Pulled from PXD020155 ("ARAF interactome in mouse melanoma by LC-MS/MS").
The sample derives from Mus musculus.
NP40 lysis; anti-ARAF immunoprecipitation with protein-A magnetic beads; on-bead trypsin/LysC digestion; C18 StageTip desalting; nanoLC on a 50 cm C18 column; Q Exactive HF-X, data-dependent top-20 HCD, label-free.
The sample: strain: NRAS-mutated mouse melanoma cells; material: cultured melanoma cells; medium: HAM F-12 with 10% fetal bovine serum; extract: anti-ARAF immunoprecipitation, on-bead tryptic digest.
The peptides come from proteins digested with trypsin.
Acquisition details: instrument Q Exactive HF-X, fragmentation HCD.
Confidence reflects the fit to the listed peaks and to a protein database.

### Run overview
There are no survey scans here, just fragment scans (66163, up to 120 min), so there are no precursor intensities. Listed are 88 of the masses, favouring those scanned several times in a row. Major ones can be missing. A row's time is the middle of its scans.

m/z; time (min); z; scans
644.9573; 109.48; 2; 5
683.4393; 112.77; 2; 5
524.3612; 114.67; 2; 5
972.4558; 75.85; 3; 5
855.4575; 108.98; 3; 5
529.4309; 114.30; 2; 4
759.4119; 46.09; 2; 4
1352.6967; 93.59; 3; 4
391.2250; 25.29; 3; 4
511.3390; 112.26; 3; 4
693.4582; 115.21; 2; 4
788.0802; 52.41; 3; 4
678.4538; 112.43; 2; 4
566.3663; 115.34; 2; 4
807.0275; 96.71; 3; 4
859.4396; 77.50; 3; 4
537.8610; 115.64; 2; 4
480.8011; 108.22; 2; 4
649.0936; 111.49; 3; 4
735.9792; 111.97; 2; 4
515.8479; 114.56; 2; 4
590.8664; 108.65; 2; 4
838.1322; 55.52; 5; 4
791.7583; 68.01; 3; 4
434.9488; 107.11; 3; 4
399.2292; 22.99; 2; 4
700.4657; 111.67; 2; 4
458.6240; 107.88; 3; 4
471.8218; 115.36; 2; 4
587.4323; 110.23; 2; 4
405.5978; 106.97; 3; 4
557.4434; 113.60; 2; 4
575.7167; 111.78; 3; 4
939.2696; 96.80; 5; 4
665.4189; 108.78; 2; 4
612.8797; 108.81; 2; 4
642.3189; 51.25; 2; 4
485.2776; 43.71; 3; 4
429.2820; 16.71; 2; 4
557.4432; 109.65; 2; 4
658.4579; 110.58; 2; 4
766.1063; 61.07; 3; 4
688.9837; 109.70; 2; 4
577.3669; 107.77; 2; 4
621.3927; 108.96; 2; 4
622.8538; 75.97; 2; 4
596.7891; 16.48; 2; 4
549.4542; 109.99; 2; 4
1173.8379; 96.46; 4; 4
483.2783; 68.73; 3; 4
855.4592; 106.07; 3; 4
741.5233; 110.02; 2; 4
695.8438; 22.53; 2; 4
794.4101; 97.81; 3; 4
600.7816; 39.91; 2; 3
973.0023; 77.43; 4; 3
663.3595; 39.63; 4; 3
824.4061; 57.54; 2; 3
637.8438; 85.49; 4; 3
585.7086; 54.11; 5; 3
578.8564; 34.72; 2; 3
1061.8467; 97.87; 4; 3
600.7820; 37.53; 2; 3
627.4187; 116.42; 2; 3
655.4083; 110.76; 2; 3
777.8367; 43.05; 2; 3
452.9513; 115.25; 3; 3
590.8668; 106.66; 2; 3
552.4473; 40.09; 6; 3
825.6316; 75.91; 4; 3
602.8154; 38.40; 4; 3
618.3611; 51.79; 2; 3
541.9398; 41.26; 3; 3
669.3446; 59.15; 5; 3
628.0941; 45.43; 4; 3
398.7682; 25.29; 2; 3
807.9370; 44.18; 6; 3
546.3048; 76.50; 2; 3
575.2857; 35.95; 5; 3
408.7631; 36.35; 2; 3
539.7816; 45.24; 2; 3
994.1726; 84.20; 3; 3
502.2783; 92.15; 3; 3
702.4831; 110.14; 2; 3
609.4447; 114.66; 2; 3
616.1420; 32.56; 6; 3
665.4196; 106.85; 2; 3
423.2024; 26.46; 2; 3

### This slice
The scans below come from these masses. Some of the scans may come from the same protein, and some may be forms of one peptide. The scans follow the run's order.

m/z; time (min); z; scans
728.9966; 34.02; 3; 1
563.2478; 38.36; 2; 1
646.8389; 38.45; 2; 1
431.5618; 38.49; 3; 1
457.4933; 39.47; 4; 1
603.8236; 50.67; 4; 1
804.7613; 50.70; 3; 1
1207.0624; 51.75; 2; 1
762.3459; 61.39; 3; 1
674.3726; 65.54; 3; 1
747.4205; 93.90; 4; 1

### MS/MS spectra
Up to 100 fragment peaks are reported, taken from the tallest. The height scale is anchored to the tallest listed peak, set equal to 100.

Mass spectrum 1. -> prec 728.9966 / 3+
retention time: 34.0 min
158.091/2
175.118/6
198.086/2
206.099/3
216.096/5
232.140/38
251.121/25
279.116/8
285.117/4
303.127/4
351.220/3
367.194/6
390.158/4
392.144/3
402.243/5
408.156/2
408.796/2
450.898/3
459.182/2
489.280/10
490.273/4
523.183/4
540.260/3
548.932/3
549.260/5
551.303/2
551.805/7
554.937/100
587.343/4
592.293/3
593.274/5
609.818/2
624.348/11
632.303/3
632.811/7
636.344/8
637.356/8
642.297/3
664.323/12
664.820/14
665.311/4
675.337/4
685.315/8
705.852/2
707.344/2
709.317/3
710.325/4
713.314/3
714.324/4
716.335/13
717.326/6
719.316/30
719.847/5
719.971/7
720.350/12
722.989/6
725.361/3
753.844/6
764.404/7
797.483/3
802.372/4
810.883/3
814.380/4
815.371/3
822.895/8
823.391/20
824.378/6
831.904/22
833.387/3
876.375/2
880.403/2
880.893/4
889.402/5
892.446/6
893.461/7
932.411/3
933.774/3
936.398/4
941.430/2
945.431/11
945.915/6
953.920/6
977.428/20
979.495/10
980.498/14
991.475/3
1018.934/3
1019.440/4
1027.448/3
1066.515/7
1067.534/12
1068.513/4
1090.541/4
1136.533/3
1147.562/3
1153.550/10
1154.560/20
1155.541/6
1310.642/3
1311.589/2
Possible peptides:
#1 MFEDPETTRQMQSTRDGR	good
Protein: Eukaryotic translation initiation factor 3 subunit E (Eif3e, P60229)
Fragment annotation: [(175.12, "y1"), (232.14, "y2"), (831.90, "y14²⁺"), (889.40, "y15²⁺"), (593.27, "y15³⁺"), (953.92, "y16²⁺"), (685.32, "y17³⁺"), (279.12, "b2"), (408.16, "b3"), (523.18, "b4"), (977.43, "b16²⁺"), (158.09, "y1-NH3"), (802.37, "y7-NH3"), (822.90, "y14-H2O²⁺"), (823.39, "y14-NH3²⁺"), (880.40, "y15-H2O²⁺"), (880.89, "y15-NH3²⁺"), (945.43, "y16-NH3²⁺"), (251.12, "a2"), (722.99, "prec-H2O³⁺"), (392.14, "internal-FED")]
Likely co-fragmented peptide: SSQSSSQQFSGIGR/2 at m/z 728.35, with b3 303.13, b4 390.16, y4 402.24, y5 489.28, y6 636.34, y7 764.40, y9 979.50, y11 1153.55

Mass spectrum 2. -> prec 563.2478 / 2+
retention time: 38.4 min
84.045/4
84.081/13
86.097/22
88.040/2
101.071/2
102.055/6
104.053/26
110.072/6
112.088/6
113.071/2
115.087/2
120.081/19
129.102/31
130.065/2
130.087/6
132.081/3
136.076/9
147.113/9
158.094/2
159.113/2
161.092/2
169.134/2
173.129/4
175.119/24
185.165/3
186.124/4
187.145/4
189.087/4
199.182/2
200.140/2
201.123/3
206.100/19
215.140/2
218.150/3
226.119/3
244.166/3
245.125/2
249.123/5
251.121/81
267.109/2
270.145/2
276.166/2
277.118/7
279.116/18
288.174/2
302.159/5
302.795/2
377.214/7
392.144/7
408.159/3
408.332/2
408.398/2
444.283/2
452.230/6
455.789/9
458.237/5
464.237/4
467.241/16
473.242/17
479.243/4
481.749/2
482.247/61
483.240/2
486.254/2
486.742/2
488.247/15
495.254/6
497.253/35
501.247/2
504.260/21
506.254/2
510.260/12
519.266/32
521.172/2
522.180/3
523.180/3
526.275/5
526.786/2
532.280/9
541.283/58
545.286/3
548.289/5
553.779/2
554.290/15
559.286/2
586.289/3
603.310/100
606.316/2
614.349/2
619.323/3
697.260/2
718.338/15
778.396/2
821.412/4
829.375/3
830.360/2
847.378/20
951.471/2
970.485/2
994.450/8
Against scan 1, the neutral mass is about 1059.49 Da lighter. Shared peaks include that scan's b2, b3, b4 and y1. Moved by the same mass, divided by the ion's charge: that scan's y14²⁺ to 302.16 (y5²⁺ here).
Possible peptides:
#1 MFEDPETTR	firm
Protein: Eukaryotic translation initiation factor 3 subunit E (Eif3e, P60229)
Fragment annotation: [(175.12, "y1"), (276.17, "y2"), (377.21, "y3"), (506.25, "y4"), (603.31, "y5"), (302.16, "y5²⁺"), (718.34, "y6"), (847.38, "y7"), (994.45, "y8"), (279.12, "b2"), (408.16, "b3"), (523.18, "b4"), (158.09, "y1-NH3"), (488.25, "y4-H2O"), (586.29, "y5-NH3"), (829.38, "y7-H2O"), (830.36, "y7-NH3"), (251.12, "a2"), (392.14, "internal-FED"), (84.05, "Imm-E-H2O"), (88.04, "Imm-D"), (102.06, "Imm-E"), (104.05, "Imm-M"), (112.09, "Imm-R-NH3"), (120.08, "Imm-F")]

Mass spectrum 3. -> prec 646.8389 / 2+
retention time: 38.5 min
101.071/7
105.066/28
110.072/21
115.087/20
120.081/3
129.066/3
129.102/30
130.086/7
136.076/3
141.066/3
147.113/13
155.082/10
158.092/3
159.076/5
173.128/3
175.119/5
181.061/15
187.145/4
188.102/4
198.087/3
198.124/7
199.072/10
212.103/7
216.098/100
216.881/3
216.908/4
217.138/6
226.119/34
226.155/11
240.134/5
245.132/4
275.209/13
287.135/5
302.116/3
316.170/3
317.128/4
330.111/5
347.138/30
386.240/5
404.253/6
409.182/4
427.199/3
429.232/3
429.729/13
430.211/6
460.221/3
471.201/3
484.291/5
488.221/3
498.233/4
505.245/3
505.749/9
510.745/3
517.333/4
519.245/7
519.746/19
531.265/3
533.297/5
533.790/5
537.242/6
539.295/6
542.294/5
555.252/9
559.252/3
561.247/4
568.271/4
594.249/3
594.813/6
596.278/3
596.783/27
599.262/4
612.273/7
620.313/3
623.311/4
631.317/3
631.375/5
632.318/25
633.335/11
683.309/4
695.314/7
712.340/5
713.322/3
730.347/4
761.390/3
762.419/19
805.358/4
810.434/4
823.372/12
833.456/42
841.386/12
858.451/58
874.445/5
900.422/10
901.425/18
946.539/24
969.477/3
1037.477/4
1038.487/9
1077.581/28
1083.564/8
Possible peptides:
#1 SQMLAMNIEKK	firm
Protein: Eukaryotic translation initiation factor 3 subunit E (Eif3e, P60229)
Fragment annotation: [(147.11, "y1"), (275.21, "y2"), (404.25, "y3"), (517.33, "y4"), (631.38, "y5"), (762.42, "y6"), (833.46, "y7"), (946.54, "y8"), (1077.58, "y9"), (539.30, "y9²⁺"), (216.10, "b2"), (347.14, "b3"), (460.22, "b4"), (531.27, "b5"), (129.10, "y1-H2O"), (130.09, "y1-NH3"), (386.24, "y3-H2O"), (594.81, "y10-NH3²⁺"), (198.09, "b2-H2O"), (199.07, "b2-NH3"), (330.11, "b3-NH3"), (188.10, "a2"), (316.17, "internal-MLA"), (317.13, "internal-AMN"), (430.21, "internal-LAMN"), (488.22, "internal-MNIE"), (101.07, "Imm-Q")]

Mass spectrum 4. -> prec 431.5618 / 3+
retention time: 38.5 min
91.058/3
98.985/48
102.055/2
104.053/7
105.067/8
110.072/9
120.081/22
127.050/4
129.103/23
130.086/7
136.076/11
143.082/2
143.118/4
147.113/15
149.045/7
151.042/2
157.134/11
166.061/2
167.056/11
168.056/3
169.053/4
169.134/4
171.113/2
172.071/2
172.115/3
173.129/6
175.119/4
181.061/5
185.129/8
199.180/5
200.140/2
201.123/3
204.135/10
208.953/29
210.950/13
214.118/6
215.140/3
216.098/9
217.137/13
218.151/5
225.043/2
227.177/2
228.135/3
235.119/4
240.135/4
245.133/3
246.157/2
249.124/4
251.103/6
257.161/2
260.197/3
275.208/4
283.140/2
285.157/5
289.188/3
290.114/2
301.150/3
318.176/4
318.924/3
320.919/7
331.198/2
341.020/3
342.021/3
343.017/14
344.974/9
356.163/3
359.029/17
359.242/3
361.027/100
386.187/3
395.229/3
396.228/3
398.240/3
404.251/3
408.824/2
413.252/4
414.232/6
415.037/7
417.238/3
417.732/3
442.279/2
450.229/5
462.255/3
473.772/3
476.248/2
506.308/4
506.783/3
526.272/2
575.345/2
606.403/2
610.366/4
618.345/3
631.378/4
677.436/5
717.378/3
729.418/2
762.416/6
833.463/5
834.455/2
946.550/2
Same neutral mass as scan 3, in a different charge state and at about the same time. Recurring here: that scan's b2, y1, y2, y3, y5, y6, y7 and y8.
Possible peptides:
#1 SQMLAMNIEKK	good
Protein: Eukaryotic translation initiation factor 3 subunit E (Eif3e, P60229)
Fragment annotation: [(147.11, "y1"), (275.21, "y2"), (404.25, "y3"), (631.38, "y5"), (762.42, "y6"), (833.46, "y7"), (417.24, "y7²⁺"), (946.55, "y8"), (473.77, "y8²⁺"), (216.10, "b2"), (129.10, "y1-H2O"), (130.09, "y1-NH3"), (102.06, "Imm-E"), (104.05, "Imm-M")]

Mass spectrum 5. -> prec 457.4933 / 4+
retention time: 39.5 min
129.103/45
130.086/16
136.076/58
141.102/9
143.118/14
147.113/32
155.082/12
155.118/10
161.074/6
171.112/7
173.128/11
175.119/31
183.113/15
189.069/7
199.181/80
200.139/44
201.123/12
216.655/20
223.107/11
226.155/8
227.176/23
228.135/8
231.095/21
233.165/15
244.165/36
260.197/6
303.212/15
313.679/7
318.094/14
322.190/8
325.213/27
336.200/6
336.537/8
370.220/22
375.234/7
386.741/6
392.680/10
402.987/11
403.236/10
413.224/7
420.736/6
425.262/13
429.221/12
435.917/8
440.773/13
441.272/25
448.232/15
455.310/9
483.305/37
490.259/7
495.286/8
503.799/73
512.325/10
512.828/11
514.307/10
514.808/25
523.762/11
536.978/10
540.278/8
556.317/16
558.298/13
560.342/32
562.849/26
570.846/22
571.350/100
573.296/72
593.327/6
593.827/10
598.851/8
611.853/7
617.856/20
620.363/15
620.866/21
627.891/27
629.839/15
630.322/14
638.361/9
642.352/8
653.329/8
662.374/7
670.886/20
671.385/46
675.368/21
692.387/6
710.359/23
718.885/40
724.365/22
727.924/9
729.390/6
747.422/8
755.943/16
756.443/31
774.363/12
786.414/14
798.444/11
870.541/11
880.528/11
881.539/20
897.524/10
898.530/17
Possible peptides:
#1 NLYSDDIPHALREKR	firm
Protein: Eukaryotic translation initiation factor 3 subunit E (Eif3e, P60229)
Fragment annotation: [(175.12, "y1"), (303.21, "y2"), (386.74, "y6²⁺"), (503.80, "y8²⁺"), (336.20, "y8³⁺"), (560.34, "y9²⁺"), (617.86, "y10²⁺"), (675.37, "y11²⁺"), (718.89, "y12²⁺"), (228.14, "b2"), (495.29, "y8-NH3²⁺"), (200.14, "a2"), (318.09, "internal-SDD"), (322.19, "internal-HAL"), (136.08, "Imm-Y")]

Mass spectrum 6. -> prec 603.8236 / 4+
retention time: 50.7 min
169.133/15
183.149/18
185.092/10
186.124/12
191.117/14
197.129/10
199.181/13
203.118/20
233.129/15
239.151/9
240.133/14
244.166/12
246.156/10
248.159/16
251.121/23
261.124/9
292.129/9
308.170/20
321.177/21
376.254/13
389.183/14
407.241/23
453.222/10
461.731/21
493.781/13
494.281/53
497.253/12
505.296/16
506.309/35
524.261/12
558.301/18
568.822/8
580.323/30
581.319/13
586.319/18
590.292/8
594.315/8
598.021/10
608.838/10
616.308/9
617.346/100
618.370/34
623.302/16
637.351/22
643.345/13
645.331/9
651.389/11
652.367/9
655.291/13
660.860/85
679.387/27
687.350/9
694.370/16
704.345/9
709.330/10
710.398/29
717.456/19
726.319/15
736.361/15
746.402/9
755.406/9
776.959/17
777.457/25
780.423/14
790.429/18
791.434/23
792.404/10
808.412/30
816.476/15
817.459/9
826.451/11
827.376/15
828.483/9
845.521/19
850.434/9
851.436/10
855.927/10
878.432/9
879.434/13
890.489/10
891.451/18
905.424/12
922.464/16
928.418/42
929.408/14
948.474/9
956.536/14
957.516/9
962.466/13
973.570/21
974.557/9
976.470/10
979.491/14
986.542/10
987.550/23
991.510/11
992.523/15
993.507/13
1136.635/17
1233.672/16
Possible peptides:
#1 LGHVVMGNNAVSPYQQVIEKTK	firm
Protein: Eukaryotic translation initiation factor 3 subunit E (Eif3e, P60229)
Fragment annotation: [(248.16, "y2"), (376.25, "y3"), (505.30, "y4"), (717.46, "y6"), (845.52, "y7"), (973.57, "y8"), (1136.64, "y9"), (568.82, "y9²⁺"), (1233.67, "y10"), (617.35, "y10²⁺"), (660.86, "y11²⁺"), (710.40, "y12²⁺"), (308.17, "b3"), (407.24, "b4"), (506.31, "b5"), (637.35, "b6"), (694.37, "b7"), (808.41, "b8"), (922.46, "b9"), (461.73, "b9²⁺"), (993.51, "b10"), (497.25, "b10²⁺"), (590.29, "b12²⁺"), (828.48, "y7-NH3"), (956.54, "y8-NH3"), (608.84, "y10-NH3²⁺"), (851.44, "y15-NH3²⁺"), (905.42, "b9-NH3"), (453.22, "b9-NH3²⁺"), (976.47, "b10-NH3"), (780.42, "a8"), (389.18, "internal-PYQ"), (616.31, "internal-PYQQV")]

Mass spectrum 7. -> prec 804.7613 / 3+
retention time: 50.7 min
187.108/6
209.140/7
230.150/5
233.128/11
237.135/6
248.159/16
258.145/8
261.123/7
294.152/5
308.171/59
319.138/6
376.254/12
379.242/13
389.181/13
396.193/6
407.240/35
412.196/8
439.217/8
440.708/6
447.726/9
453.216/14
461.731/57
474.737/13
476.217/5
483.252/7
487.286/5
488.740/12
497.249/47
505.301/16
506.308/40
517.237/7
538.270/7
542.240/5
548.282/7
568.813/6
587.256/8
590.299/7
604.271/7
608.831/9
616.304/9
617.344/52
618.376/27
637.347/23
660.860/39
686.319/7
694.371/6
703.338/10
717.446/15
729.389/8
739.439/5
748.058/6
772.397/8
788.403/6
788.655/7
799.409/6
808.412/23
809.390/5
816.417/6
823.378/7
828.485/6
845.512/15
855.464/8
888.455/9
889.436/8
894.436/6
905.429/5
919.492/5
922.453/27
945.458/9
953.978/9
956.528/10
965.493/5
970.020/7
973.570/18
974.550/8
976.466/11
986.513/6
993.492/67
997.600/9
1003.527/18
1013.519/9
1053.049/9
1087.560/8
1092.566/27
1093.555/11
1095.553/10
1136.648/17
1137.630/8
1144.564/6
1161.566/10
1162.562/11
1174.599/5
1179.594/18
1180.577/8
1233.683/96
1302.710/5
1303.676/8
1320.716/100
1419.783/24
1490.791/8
Same neutral mass as scan 6, in a different charge state and at about the same time. The peaks in common include that scan's y4, y6, y7, y8, y9²⁺, y10, y10²⁺ and y11²⁺.
Possible peptides:
#1 LGHVVMGNNAVSPYQQVIEKTK	firm
Protein: Eukaryotic translation initiation factor 3 subunit E (Eif3e, P60229)
Fragment annotation: [(248.16, "y2"), (376.25, "y3"), (505.30, "y4"), (618.38, "y5"), (717.45, "y6"), (845.51, "y7"), (973.57, "y8"), (487.29, "y8²⁺"), (568.81, "y9²⁺"), (1233.68, "y10"), (617.34, "y10²⁺"), (1320.72, "y11"), (660.86, "y11²⁺"), (1419.78, "y12"), (888.46, "y16²⁺"), (953.98, "y17²⁺"), (1003.53, "y18²⁺"), (1053.05, "y19²⁺"), (748.06, "y20³⁺"), (308.17, "b3"), (407.24, "b4"), (506.31, "b5"), (637.35, "b6"), (694.37, "b7"), (808.41, "b8"), (922.45, "b9"), (461.73, "b9²⁺"), (993.49, "b10"), (497.25, "b10²⁺"), (1092.57, "b11"), (1179.59, "b12"), (590.30, "b12²⁺"), (230.15, "y2-H2O"), (828.49, "y7-NH3"), (956.53, "y8-NH3"), (608.83, "y10-NH3²⁺"), (1302.71, "y11-H2O"), (1303.68, "y11-NH3"), (396.19, "b8-NH3²⁺"), (905.43, "b9-NH3"), (453.22, "b9-NH3²⁺"), (976.47, "b10-NH3"), (488.74, "b10-NH3²⁺"), (538.27, "b11-NH3²⁺"), (1162.56, "b12-NH3"), (889.44, "b17-NH3²⁺"), (379.24, "a4"), (965.49, "a10"), (187.11, "internal-VS"), (209.14, "internal-HV-CO"), (233.13, "internal-PY-CO"), (237.14, "internal-HV"), (258.15, "internal-EK"), (261.12, "internal-PY"), (389.18, "internal-PYQ"), (476.22, "internal-SPYQ"), (517.24, "internal-PYQQ"), (616.30, "internal-PYQQV"), (729.39, "internal-PYQQVI")]

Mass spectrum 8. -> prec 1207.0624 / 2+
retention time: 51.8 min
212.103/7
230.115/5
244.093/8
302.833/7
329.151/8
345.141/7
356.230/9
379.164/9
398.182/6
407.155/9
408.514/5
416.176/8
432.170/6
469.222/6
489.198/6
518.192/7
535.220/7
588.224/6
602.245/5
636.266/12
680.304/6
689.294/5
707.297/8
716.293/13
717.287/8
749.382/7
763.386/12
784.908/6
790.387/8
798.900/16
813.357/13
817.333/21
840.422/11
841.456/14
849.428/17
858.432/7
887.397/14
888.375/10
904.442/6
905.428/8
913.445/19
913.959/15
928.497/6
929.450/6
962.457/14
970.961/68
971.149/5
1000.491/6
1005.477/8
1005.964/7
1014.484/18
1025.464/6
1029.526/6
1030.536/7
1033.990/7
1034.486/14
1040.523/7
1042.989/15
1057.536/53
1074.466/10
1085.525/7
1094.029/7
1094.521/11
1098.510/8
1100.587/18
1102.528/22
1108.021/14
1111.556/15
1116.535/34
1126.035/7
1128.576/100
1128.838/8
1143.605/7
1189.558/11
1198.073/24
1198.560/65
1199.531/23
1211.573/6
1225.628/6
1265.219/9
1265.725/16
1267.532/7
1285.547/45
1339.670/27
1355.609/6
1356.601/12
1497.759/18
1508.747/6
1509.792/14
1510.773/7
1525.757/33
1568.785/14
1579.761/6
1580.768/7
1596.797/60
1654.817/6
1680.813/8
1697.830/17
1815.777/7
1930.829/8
Possible peptides:
#1 KLNQNSRSEAPNWATQDSGFY	firm
Protein: Eukaryotic translation initiation factor 3 subunit E (Eif3e, P60229)
Fragment annotation: [(329.15, "y2"), (588.22, "y5"), (716.29, "y6"), (817.33, "y7"), (888.38, "y8"), (1074.47, "y9"), (1285.55, "y11"), (1356.60, "y12"), (1815.78, "y16"), (356.23, "b3"), (841.46, "b7"), (928.50, "b8"), (1057.54, "b9"), (1128.58, "b10"), (1225.63, "b11"), (1339.67, "b12"), (1525.76, "b13"), (763.39, "b13²⁺"), (1596.80, "b14"), (798.90, "b14²⁺"), (1697.83, "b15"), (849.43, "b15²⁺"), (913.45, "b16²⁺"), (970.96, "b17²⁺"), (1014.48, "b18²⁺"), (1042.99, "b19²⁺"), (1116.54, "b20²⁺"), (1267.53, "y11-H2O"), (1040.52, "b9-NH3"), (1111.56, "b10-NH3"), (1508.75, "b13-NH3"), (1579.76, "b14-NH3"), (790.39, "b14-NH3²⁺"), (1680.81, "b15-NH3"), (840.42, "b15-H2O²⁺"), (904.44, "b16-H2O²⁺"), (962.46, "b17-NH3²⁺"), (1005.48, "b18-H2O²⁺"), (1005.96, "b18-NH3²⁺"), (1033.99, "b19-H2O²⁺"), (1034.49, "b19-NH3²⁺"), (1108.02, "b20-NH3²⁺"), (1100.59, "a10"), (1497.76, "a13"), (1568.79, "a14"), (1198.07, "prec-H2O²⁺"), (1198.56, "prec-NH3²⁺"), (212.10, "internal-PN"), (230.12, "internal-TQ"), (244.09, "internal-QD"), (345.14, "internal-TQD"), (398.18, "internal-PNW"), (407.16, "internal-DSGF"), (416.18, "internal-ATQD"), (432.17, "internal-TQDS"), (469.22, "internal-APNW"), (1580.77, "b14-NH3+i")]

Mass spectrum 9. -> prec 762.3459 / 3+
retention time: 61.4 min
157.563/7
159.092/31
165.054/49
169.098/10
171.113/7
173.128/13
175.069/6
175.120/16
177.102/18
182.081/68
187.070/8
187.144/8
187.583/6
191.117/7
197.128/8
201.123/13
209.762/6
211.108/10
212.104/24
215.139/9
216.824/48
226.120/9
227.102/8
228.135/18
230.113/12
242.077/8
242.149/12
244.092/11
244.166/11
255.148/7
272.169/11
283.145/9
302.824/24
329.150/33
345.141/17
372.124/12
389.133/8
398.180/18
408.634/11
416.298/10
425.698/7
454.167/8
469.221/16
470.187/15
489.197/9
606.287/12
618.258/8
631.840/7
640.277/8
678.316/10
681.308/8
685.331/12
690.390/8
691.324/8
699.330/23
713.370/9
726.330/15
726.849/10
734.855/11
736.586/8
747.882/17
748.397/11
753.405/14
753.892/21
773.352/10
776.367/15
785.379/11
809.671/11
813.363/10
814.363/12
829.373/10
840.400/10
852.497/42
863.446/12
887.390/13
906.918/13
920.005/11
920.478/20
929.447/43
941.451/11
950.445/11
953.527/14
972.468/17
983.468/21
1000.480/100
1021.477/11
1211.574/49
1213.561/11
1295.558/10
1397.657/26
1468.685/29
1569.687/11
Compared with scan 8, the neutral mass is about 128.09 Da lighter. Shared peaks include scan 8's y2. Shifted by that mass: that scan's b3 to 228.14 (b2 here), b7 to 713.37 (b6 here), b9 to 929.45 (b8 here), b10 to 1000.48 (b9 here), b12 to 1211.57 (b11 here).
Possible peptides:
#1 LNQNSRSEAPNWATQDSGFY	firm
Protein: Eukaryotic translation initiation factor 3 subunit E (Eif3e, P60229)
Fragment annotation: [(182.08, "y1"), (329.15, "y2"), (228.14, "b2"), (713.37, "b6"), (929.45, "b8"), (1000.48, "b9"), (1211.57, "b11"), (606.29, "b11²⁺"), (1397.66, "b12"), (699.33, "b12²⁺"), (1468.69, "b13"), (734.86, "b13²⁺"), (785.38, "b14²⁺"), (906.92, "b16²⁺"), (950.45, "b17²⁺"), (211.11, "b2-NH3"), (983.47, "b9-NH3"), (726.33, "b13-NH3²⁺"), (776.37, "b14-H2O²⁺"), (840.40, "b15-H2O²⁺"), (345.14, "internal-TQD"), (398.18, "internal-PNW"), (469.22, "internal-APNW"), (159.09, "Imm-W")]

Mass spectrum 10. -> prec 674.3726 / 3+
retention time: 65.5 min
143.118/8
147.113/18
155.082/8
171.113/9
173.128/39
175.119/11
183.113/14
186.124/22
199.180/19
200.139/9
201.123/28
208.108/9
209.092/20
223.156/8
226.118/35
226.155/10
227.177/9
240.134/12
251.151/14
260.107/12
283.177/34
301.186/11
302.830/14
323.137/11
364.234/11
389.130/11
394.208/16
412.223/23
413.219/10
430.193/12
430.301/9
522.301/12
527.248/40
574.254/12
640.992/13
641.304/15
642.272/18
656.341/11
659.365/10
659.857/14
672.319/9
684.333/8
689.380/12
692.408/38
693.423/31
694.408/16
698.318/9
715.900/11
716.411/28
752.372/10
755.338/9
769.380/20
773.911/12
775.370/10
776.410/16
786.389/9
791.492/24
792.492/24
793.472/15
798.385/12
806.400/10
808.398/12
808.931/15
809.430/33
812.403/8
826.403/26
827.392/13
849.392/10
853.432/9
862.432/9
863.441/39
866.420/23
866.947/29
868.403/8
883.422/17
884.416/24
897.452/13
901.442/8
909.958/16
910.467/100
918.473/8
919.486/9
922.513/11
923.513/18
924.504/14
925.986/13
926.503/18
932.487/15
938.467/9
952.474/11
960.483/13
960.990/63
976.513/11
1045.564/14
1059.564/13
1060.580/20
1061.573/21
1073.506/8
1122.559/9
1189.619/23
Possible peptides:
#1 VAFVSRGSQLLSSGSDGLLK	good
Protein: Transducin beta-like protein 3 (Tbl3, Q8C4J7)
Fragment annotation: [(147.11, "y1"), (430.30, "y4"), (689.38, "y7"), (776.41, "y8"), (863.44, "y9"), (976.51, "y10"), (925.99, "y18²⁺"), (171.11, "b2"), (932.49, "b9"), (1045.56, "b10"), (394.21, "b8-NH3²⁺"), (143.12, "a2")]

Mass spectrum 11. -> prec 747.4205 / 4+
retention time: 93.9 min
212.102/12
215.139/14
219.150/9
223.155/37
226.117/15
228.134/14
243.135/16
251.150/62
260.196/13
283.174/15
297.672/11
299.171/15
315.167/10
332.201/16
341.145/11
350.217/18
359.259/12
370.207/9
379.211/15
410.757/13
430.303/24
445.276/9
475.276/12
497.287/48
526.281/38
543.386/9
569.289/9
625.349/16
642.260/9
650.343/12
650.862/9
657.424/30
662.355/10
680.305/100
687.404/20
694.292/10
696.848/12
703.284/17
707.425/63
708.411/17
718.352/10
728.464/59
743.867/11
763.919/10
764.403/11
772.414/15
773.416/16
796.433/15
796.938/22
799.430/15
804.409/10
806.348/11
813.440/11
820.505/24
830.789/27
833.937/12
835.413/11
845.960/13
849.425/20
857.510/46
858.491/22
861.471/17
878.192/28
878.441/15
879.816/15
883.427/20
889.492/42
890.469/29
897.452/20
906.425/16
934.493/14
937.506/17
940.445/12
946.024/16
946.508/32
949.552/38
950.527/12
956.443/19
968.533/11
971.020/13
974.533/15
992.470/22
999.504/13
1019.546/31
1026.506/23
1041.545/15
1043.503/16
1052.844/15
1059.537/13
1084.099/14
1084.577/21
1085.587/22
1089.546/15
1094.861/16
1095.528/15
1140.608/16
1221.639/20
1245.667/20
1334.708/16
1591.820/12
Possible peptides:
#1 HLVFPLLEFLSVKEIYNEKELLQGK	firm
Protein: Eukaryotic translation initiation factor 3 subunit E (Eif3e, P60229)
Fragment annotation: [(445.28, "y4"), (687.40, "y6"), (1221.64, "y10"), (1334.71, "y11"), (796.43, "y13²⁺"), (845.96, "y14²⁺"), (889.49, "y15²⁺"), (946.02, "y16²⁺"), (1019.55, "y17²⁺"), (1084.10, "y18²⁺"), (1140.61, "y19²⁺"), (1245.67, "y21²⁺"), (830.79, "y21³⁺"), (879.82, "y22³⁺"), (950.53, "y24³⁺"), (251.15, "b2"), (350.22, "b3"), (497.29, "b4"), (297.67, "b5²⁺"), (707.43, "b6"), (820.51, "b7"), (410.76, "b7²⁺"), (949.55, "b8"), (475.28, "b8²⁺"), (315.17, "y3-NH3"), (1041.55, "y9-NH3"), (937.51, "y16-NH3²⁺"), (332.20, "b3-H2O"), (223.16, "a2"), (299.17, "internal-LQG"), (796.94, "y13²⁺+i")]

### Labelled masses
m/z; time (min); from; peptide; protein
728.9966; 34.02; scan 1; MFEDPETTRQMQSTRDGR; Eif3e
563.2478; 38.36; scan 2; MFEDPETTR; Eif3e
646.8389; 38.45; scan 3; SQMLAMNIEKK; Eif3e
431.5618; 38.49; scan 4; SQMLAMNIEKK; Eif3e
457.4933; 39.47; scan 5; NLYSDDIPHALREKR; Eif3e
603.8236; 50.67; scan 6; LGHVVMGNNAVSPYQQVIEKTK; Eif3e
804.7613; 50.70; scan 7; LGHVVMGNNAVSPYQQVIEKTK; Eif3e
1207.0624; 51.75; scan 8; KLNQNSRSEAPNWATQDSGFY; Eif3e
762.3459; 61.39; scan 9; LNQNSRSEAPNWATQDSGFY; Eif3e
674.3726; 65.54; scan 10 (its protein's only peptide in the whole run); VAFVSRGSQLLSSGSDGLLK; Tbl3 (rests on one peptide)
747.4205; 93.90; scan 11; HLVFPLLEFLSVKEIYNEKELLQGK; Eif3e

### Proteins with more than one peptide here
- Scans 1, 2, 3, 4, 5, 6, 7, 8, 9 and 11: 8 peptides of Eukaryotic translation initiation factor 3 subunit E (Eif3e, P60229). These scans cover residues 17-41, 60-74, 94-111, 388-409 and 415-445 of its 445 residues.